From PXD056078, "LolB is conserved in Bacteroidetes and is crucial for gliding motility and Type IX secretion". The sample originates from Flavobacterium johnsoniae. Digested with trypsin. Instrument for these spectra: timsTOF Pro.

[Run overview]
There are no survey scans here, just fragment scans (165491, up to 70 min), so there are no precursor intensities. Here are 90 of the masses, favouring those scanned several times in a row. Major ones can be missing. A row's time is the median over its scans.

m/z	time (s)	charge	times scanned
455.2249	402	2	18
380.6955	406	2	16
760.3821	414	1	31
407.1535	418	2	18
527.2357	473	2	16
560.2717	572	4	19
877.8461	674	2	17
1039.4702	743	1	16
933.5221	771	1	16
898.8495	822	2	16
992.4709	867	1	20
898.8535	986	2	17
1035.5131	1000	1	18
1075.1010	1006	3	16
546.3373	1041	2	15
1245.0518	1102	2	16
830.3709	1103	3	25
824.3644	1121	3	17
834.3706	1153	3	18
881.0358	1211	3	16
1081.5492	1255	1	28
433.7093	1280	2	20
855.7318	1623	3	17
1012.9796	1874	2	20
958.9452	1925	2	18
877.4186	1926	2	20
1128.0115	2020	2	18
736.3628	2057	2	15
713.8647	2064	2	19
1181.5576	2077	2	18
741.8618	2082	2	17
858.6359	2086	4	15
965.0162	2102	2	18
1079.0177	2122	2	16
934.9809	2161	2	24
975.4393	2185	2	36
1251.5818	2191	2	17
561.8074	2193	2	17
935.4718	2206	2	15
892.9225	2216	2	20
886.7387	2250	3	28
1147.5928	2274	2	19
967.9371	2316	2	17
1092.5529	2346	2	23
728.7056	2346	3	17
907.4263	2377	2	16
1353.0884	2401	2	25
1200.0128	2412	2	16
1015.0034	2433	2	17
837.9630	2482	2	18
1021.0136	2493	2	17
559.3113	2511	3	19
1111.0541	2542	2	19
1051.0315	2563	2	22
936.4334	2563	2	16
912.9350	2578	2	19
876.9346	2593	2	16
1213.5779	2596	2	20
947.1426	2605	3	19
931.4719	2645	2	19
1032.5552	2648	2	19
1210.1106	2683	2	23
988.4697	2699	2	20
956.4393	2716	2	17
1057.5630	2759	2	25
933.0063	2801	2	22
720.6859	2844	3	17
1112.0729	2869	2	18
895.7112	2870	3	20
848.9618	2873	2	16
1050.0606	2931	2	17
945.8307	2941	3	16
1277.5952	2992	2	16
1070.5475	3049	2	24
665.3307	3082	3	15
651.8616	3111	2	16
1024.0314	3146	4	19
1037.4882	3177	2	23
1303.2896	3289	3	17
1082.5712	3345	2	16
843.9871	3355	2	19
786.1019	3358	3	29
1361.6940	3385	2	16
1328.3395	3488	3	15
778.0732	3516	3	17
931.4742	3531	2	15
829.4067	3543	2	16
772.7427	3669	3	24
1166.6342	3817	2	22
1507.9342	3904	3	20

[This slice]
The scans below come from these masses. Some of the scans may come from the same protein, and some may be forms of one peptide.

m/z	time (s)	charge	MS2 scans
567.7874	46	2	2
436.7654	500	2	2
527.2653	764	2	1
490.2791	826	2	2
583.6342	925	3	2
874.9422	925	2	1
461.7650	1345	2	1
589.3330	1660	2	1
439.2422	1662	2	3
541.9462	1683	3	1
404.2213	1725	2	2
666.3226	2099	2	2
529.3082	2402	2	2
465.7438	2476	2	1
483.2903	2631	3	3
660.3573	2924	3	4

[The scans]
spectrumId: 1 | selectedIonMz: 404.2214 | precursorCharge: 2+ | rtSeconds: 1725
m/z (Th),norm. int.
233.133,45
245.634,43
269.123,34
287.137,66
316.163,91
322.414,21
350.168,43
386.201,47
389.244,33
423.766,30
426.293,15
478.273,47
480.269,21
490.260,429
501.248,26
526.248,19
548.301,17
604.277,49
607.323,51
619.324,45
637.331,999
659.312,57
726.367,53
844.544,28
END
Suggested sequence: GIFSVER (likely, 75%); else something else (unlikely, 25%)
Labelled peaks: y4++ (245.634); y2-NH3 (287.137); y3-NH3 (386.201); y4 (490.260); y5-H2O (619.324); y5 (637.331)

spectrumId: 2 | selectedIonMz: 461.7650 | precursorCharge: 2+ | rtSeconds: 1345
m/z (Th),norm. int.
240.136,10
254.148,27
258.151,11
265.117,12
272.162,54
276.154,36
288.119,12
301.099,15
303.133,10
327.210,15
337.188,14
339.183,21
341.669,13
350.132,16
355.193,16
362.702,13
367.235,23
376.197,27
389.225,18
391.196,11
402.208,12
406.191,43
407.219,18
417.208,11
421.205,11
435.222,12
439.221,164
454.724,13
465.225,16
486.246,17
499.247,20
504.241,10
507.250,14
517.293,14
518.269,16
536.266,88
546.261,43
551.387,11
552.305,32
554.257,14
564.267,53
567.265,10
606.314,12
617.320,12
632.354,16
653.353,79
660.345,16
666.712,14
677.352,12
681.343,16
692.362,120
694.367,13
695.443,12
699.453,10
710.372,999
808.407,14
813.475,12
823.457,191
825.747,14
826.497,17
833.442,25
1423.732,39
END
Suggested sequence: VIGTIYEK (confident, 99%)
Labelled peaks: int. IGT (272.162); y2 (276.154); y3-H2O (421.205); int. GTIY (435.222); y3 (439.221); int. TIYE (507.250); y4 (552.305); y5 (653.353); y6-H2O (692.362); y6 (710.372); y7 (823.457)

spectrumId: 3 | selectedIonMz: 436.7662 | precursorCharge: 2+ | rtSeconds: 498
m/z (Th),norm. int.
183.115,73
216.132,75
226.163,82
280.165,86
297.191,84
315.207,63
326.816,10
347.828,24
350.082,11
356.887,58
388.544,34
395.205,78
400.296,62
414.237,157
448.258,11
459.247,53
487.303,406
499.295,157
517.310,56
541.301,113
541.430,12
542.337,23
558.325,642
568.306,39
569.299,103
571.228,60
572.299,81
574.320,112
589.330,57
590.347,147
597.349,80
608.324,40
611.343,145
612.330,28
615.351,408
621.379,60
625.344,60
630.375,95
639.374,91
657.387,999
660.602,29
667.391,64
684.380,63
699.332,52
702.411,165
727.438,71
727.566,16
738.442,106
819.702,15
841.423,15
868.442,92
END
Suggested sequence: SKVINSPK (likely, 80%); else something else (unlikely, 20%)
Labelled peaks: b2 (216.132); b3-H2O (297.191); b3 (315.207); int. VINS (414.237); y5-NH3 (541.301); b5 (542.337); y5 (558.325); b6-H2O (611.343); b6-NH3 (612.330); y6-H2O (639.374); y6 (657.387)

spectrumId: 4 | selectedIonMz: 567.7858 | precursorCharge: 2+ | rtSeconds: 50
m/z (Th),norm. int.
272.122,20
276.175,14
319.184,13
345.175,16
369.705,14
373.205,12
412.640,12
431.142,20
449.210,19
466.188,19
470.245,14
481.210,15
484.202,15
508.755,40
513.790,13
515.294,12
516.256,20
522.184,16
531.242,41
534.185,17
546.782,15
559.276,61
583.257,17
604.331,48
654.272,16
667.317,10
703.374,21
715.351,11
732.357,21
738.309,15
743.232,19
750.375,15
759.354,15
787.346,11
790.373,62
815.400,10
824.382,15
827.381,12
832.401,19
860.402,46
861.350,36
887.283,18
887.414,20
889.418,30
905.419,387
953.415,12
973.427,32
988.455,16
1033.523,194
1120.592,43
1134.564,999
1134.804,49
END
Suggested sequence: TKDGESIEQK (confident, 99%)
Labelled peaks: b3 (345.175); y9-NH3++ (508.755); b5 (531.242); precursor-NH3++ (559.276); y5 (604.331); y6-H2O (715.351); a8 (832.401); b8 (860.402); y8-H2O (887.414); y8 (905.419); b9 (988.455); y9 (1033.523); precursor (1134.564)

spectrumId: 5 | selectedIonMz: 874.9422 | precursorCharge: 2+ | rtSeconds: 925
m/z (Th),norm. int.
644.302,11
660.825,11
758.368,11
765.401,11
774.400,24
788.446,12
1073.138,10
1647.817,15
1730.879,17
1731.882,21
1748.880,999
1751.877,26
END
Suggested sequence: TTLKGDYSHTNEAIAK (possible, 60%); else something else (possible, 40%)
Labelled peaks: y12-H2O++ (644.302); y15 (1647.817); precursor (1748.880)

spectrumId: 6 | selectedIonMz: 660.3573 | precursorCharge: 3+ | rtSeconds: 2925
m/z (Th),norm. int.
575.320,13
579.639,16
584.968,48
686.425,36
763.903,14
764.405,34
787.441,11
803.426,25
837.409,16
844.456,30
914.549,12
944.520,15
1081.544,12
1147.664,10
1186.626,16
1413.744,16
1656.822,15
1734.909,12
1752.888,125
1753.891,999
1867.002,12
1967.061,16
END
Suggested sequence: IIPELSWSHLEVLEASR (probable, 90%)
Labelled peaks: y5 (575.320); y15+++ (584.968); y13++ (763.903); y7 (803.426); y15-H2O (1734.909); y15 (1752.888)

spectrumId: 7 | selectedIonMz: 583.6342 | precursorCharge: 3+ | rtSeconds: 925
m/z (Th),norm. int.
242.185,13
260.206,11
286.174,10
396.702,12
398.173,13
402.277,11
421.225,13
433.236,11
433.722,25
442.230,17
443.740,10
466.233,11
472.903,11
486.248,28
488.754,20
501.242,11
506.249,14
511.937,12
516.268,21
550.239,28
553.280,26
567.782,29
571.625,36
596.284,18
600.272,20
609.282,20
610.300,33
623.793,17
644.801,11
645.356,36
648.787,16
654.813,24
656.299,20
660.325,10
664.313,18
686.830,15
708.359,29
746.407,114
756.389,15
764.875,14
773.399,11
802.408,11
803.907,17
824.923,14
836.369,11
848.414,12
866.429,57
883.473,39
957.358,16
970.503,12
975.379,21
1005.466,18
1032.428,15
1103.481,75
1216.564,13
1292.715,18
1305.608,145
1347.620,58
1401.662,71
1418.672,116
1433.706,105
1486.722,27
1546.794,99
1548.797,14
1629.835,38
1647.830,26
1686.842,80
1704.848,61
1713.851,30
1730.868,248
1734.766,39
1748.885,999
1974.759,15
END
Suggested sequence: TTLKGDYSHTNEAIAK (confident, 99%)
Labelled peaks: y4 (402.277); y8-H2O++ (433.236); b8++ (433.722); y8++ (442.230); y14+++ (516.268); y12-NH3++ (644.801); y6 (645.356); y13-H2O++ (708.359); y7 (746.407); b8-H2O (848.414); b8 (866.429); y8 (883.473); y9 (970.503); y12 (1305.608); b12 (1347.620); b13 (1418.672); y13 (1433.706); y14 (1546.794); y15-H2O (1629.835); y15 (1647.830); precursor (1748.885)

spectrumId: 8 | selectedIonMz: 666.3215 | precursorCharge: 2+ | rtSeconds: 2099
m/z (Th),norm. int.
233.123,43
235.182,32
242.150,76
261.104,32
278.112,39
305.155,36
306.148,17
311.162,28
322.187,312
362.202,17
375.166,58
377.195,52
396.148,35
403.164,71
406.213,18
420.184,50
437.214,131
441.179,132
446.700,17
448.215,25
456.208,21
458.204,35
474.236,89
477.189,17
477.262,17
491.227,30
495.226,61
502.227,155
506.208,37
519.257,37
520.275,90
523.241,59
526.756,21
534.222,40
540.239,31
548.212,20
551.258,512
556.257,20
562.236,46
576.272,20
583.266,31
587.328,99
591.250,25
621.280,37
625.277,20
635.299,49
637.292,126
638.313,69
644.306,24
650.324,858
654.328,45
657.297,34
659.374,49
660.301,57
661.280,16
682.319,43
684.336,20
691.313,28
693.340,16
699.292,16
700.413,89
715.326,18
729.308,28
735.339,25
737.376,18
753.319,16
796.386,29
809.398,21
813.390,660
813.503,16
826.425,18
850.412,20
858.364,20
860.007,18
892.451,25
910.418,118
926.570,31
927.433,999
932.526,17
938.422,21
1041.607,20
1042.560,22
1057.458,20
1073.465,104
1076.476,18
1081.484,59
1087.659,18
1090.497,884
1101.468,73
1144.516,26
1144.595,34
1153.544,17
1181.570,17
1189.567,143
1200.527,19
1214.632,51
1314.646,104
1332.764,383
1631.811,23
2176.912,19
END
Suggested sequence: AAVYNYVNDFR (confident, 99%)
Labelled peaks: b3 (242.150); int. YN (278.112); y2 (322.187); y3-NH3 (420.184); y3 (437.214); int. YNY (441.179); int. NYVN (491.227); b5-NH3 (502.227); b5 (519.257); y4 (551.258); y5 (650.324); a6 (654.328); b6 (682.319); y6 (813.390); y7 (927.433); y8-NH3 (1073.465); y8 (1090.497); y9 (1189.567)

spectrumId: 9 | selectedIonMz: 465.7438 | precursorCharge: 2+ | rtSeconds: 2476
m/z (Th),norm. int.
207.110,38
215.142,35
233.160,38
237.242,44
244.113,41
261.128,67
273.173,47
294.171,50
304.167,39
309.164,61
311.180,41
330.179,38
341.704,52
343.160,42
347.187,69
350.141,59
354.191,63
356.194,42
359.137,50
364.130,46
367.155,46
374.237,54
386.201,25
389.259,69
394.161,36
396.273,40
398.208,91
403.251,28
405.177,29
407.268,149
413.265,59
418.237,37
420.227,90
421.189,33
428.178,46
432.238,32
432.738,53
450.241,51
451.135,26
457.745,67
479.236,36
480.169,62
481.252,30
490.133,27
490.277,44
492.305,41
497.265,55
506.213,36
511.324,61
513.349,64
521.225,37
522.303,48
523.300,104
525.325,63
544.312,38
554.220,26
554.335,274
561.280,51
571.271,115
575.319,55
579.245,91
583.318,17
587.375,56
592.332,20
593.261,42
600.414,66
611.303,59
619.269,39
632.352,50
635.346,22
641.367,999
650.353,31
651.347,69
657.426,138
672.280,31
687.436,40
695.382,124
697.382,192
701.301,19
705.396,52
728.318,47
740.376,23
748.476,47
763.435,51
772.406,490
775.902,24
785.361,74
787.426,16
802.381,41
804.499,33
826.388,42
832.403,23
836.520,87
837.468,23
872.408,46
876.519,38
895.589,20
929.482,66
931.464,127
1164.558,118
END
Suggested sequence: GTMSFLFK (confident, 98%)
Labelled peaks: b4-H2O (359.137); y3 (407.268); int. MSFL (479.236); b5-H2O (506.213); y4 (554.335); y5 (641.367); y6 (772.406)

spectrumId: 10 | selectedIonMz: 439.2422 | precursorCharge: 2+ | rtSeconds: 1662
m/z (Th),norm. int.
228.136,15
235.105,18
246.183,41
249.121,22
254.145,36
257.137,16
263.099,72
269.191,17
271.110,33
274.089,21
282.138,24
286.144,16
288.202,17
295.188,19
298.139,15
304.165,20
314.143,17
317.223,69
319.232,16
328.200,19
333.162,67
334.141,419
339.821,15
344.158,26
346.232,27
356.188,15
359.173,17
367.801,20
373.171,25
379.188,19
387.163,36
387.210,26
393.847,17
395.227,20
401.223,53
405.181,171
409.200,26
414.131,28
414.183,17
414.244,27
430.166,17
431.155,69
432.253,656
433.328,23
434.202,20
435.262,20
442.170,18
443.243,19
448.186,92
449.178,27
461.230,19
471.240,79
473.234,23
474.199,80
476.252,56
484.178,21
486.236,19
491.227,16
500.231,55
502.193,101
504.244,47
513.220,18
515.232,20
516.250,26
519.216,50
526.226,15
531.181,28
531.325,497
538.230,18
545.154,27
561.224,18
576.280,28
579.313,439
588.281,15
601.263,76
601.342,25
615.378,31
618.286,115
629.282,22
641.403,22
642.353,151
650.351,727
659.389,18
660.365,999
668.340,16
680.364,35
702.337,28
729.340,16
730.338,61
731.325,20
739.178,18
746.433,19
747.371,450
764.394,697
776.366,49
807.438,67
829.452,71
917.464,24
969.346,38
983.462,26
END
Suggested sequence: LNAFDAVK (confident, 99%)
Labelled peaks: b2 (228.136); y2 (246.183); int. DAV (286.144); y3 (317.223); int. AFD (334.141); int. AFDA (405.181); y4-H2O (414.244); y4 (432.253); int. NAFD (448.186); y5 (579.313); y6 (650.351); y7-NH3 (747.371); y7 (764.394)

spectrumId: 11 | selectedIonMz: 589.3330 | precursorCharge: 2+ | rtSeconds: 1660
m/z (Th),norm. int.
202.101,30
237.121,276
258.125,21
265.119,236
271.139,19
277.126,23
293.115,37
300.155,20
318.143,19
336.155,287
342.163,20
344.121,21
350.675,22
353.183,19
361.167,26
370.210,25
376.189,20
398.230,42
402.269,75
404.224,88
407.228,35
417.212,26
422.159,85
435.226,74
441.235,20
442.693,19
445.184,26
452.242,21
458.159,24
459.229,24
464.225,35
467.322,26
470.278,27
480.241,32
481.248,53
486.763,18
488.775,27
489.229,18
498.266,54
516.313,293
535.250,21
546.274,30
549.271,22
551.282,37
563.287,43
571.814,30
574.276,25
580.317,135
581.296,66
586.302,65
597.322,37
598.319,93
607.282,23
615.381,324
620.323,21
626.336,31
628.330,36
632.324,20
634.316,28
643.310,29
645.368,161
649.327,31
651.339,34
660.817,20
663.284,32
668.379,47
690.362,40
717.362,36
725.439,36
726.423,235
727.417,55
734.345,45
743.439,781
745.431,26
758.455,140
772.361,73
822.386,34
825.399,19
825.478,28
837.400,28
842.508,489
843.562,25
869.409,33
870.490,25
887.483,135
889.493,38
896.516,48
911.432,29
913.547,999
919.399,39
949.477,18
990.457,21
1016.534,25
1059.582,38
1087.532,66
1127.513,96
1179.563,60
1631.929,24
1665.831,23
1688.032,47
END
Suggested sequence: TYAVQVNGVVK (confident, 99%)
Labelled peaks: a2 (237.121); b2 (265.119); int. VNG (271.139); b3-H2O (318.143); b3 (336.155); int. VNGV (370.210); y4 (402.269); a4 (407.228); b4-H2O (417.212); b4 (435.226); y5 (516.313); b5 (563.287); y6 (615.381); y7 (743.439); y8-NH3 (825.478); y8 (842.508); y9-NH3 (896.516); y9 (913.547); y10-NH3 (1059.582)
Probable second peptide in the scan: YEELQITAGR, 2+, precursor 590.30. Ions: b2 (293.115); y4 (404.224); y6 (645.368); y7 (758.455); y9 (1016.534)

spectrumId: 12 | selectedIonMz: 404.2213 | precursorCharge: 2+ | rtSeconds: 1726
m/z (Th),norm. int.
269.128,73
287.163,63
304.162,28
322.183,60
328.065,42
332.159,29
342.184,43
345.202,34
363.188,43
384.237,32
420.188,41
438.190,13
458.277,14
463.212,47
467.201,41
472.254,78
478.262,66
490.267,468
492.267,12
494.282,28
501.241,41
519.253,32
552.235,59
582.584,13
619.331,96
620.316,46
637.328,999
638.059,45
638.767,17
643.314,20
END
Suggested sequence: GIFSVER (probable, 85%); else something else (unlikely, 15%)
Labelled peaks: y2 (304.162); y4-H2O (472.254); y4 (490.267); y5-H2O (619.331); y5-NH3 (620.316); y5 (637.328)

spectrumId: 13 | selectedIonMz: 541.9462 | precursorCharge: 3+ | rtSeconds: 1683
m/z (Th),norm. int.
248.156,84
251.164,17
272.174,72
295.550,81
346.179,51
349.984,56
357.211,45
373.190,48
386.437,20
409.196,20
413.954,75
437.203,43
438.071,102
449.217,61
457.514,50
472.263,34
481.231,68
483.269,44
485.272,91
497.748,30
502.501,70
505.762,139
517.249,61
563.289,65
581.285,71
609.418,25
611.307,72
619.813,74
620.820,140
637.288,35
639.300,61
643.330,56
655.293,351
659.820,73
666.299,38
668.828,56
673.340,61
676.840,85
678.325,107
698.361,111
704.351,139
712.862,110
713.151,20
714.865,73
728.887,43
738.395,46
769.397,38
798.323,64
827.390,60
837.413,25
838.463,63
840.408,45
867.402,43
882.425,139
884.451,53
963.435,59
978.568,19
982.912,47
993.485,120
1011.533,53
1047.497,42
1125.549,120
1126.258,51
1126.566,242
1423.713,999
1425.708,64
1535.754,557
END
Suggested sequence: SLANIDKNLDYETK (confident, 99%)
Labelled peaks: y2 (248.156); int. IDK (357.211); b9++ (485.272); y8++ (505.762); y10-NH3++ (611.307); y10++ (619.813); y5-H2O (637.288); y5 (655.293); y11++ (676.840); y7 (882.425); y8-NH3 (993.485); y9 (1125.549); y12 (1423.713)

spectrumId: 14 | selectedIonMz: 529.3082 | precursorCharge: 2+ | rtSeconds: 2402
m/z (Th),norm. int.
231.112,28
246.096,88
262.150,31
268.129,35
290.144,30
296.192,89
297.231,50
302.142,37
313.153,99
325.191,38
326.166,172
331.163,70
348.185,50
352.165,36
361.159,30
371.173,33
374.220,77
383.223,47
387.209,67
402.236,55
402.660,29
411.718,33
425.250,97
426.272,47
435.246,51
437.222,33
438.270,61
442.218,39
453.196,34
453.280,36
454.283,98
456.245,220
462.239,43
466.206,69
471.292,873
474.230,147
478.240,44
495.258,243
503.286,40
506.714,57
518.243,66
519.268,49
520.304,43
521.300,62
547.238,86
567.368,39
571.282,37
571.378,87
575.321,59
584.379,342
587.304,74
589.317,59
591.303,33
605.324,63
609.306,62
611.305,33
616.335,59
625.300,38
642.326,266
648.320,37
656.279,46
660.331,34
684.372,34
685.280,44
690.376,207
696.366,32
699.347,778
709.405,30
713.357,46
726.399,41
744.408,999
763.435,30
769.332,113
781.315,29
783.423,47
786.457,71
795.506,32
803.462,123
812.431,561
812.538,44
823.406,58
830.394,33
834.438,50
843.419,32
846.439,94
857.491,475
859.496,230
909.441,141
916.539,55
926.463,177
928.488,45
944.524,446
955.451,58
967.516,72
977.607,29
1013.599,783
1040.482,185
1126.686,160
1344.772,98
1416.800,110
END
Suggested sequence: ISIC(+57.02)LPINK (confident, 99%)
Labelled peaks: int. C(+57.02)LP (371.173); int. IC(+57.02)L (387.209); int. LPIN (438.270); y4-H2O (453.280); y4 (471.292); precursor-H2O++ (520.304); y5 (584.379); b6 (684.372); y6 (744.408); y7 (857.491); y8 (944.524)
Probable second peptide in the scan: TAAFAIPIIHQLHR, 3+, precursor 529.98. Ions: b6 (575.321); y5 (690.376); y6 (803.462); y8 (1013.599); y9 (1126.686)

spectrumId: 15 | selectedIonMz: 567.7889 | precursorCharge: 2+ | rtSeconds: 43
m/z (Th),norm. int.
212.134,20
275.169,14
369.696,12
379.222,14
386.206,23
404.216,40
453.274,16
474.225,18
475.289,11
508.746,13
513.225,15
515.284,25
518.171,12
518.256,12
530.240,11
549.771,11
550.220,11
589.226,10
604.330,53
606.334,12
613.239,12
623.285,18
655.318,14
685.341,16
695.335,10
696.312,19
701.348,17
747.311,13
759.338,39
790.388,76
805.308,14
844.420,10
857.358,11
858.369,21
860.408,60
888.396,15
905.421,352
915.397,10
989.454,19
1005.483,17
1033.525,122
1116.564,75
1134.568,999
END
Same precursor as scan 4 and at about the same time. Shared peaks include that scan's b8, y5, y8 and y9.
Suggested sequence: TKDGESIEQK (confident, 99%)
Labelled peaks: y2 (275.169); y3-H2O (386.206); y3 (404.216); y9-NH3++ (508.746); b5-H2O (513.225); y5 (604.330); y7 (790.388); b8 (860.408); y8-NH3 (888.396); y8 (905.421); y9 (1033.525); precursor (1134.568)

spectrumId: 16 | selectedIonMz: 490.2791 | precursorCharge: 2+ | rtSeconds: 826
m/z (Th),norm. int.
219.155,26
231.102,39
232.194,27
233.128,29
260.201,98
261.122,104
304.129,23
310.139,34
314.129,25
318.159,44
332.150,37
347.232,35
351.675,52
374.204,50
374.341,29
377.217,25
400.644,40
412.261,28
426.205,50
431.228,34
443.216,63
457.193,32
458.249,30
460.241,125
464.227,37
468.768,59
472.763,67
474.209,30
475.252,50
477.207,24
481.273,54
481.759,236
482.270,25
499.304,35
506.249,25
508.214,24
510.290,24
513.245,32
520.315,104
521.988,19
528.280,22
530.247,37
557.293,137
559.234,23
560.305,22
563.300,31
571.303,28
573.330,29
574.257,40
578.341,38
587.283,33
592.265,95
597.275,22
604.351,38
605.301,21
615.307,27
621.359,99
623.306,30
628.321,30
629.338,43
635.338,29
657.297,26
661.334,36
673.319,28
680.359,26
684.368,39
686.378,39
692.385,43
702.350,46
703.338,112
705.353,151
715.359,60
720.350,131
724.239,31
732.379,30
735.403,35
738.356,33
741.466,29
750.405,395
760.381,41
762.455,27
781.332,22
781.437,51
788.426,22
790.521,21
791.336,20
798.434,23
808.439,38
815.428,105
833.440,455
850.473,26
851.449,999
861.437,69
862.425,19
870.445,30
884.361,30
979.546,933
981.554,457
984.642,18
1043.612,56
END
Suggested sequence: KTETPYIK (confident, 99%)
Labelled peaks: int. PY-CO (233.128); y2 (260.201); int. PY (261.122); b6-H2O++ (351.675); b4-NH3 (443.216); b4 (460.241); int. TPYI (475.252); precursor-H2O++ (481.273); precursor-NH3++ (481.759); y4 (520.315); b5 (557.293); y5 (621.359); b6-H2O (702.350); b6-NH3 (703.338); b6 (720.350); y6 (750.405); b7-H2O (815.428); b7 (833.440); y7 (851.449); precursor (979.546)

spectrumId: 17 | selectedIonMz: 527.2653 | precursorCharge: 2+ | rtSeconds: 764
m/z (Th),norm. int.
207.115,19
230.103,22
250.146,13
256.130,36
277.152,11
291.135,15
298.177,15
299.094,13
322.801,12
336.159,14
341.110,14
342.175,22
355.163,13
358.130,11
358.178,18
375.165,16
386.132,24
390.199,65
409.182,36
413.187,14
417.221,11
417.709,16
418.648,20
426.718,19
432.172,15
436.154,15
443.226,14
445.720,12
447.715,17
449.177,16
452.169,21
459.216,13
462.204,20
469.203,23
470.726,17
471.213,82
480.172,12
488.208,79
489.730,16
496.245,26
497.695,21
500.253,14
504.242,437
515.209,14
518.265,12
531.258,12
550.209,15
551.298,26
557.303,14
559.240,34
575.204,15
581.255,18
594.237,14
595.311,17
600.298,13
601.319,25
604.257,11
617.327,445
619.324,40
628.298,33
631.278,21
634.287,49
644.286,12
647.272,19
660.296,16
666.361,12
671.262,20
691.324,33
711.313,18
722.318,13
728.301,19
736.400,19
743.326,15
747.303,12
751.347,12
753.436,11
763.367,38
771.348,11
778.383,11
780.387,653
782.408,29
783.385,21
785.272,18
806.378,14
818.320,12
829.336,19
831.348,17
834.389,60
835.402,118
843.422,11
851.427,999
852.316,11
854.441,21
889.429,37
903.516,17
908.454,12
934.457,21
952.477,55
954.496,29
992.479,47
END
Suggested sequence: TTAYINNEK (confident, 99%)
Labelled peaks: b3-H2O (256.130); int. TAY (336.159); int. INN (342.175); y3 (390.199); y4 (504.242); precursor-H2O++ (518.265); y5-NH3 (600.298); y5 (617.327); y6-NH3 (763.367); y6 (780.387); y7 (851.427); y8-H2O (934.457); y8 (952.477)

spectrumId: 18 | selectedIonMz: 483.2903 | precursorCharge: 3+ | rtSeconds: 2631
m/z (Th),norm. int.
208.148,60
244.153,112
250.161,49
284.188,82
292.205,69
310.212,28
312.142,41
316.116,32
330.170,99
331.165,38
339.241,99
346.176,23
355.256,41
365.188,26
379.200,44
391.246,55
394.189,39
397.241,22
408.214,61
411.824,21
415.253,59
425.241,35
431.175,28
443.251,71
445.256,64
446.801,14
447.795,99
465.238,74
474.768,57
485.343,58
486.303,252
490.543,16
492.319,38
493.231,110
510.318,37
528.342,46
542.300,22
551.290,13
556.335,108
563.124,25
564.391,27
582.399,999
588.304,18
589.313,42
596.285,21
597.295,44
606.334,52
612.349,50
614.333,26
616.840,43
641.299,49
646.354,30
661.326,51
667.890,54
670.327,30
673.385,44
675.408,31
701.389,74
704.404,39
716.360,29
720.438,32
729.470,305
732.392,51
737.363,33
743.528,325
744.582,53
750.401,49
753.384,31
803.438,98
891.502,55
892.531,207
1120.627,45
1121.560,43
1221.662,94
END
Suggested sequence: LITDIYFPIKPK (confident, 99%)
Labelled peaks: b3-H2O (310.212); int. PIK (339.241); a4 (415.253); b4-H2O (425.241); b4 (443.251); y4 (485.343); int. TDIY (493.231); a5 (528.342); b5 (556.335); y5 (582.399); y11++ (667.890); b6-H2O (701.389); y6 (729.470); y7 (892.531)

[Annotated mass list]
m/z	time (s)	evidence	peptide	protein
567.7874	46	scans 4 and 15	TKDGESIEQK	Polyketide cyclase / dehydrase and lipid transport (A0A1M5J055)
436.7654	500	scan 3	SKVINSPK (uncertain)	Polyketide cyclase / dehydrase and lipid transport (A0A1M5J055), if the peptide is right
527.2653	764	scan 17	TTAYINNEK	Polyketide cyclase / dehydrase and lipid transport (A0A1M5J055)
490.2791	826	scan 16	KTETPYIK	Polyketide cyclase / dehydrase and lipid transport (A0A1M5J055)
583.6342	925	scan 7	TTLKGDYSHTNEAIAK	Polyketide cyclase / dehydrase and lipid transport (A0A1M5J055)
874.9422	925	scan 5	TTLKGDYSHTNEAIAK (uncertain)	Polyketide cyclase / dehydrase and lipid transport (A0A1M5J055), if the peptide is right
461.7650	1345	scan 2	VIGTIYEK	Polyketide cyclase / dehydrase and lipid transport (A0A1M5J055)
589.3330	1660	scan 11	TYAVQVNGVVK	Polyketide cyclase / dehydrase and lipid transport (A0A1M5J055)
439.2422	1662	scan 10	LNAFDAVK	Polyketide cyclase / dehydrase and lipid transport (A0A1M5J055)
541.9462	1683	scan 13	SLANIDKNLDYETK	Polyketide cyclase / dehydrase and lipid transport (A0A1M5J055)
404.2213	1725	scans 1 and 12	GIFSVER	Polyketide cyclase / dehydrase and lipid transport (A0A1M5J055)
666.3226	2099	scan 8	AAVYNYVNDFR	Polyketide cyclase / dehydrase and lipid transport (A0A1M5J055)
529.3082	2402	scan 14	ISIC(+57.02)LPINK	Polyketide cyclase / dehydrase and lipid transport (A0A1M5J055)
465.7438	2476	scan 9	GTMSFLFK	Polyketide cyclase / dehydrase and lipid transport (A0A1M5J055)
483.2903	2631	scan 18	LITDIYFPIKPK	Polyketide cyclase / dehydrase and lipid transport (A0A1M5J055)
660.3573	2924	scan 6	IIPELSWSHLEVLEASR	Polyketide cyclase / dehydrase and lipid transport (A0A1M5J055)

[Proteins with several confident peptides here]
- Scans 2, 4, 6, 7, 8, 9, 10, 11, 12, 13, 14, 15, 16, 17 and 18: 14 peptides of Polyketide cyclase / dehydrase and lipid transport (SAMN05444388_102329, A0A1M5J055). These scans cover residues 27-33, 42-52, 98-107, 137-144, 156-196, 248-256, 271-320 and 329-340 of its 393 residues. Scans 1, 3 and 5 may belong here too.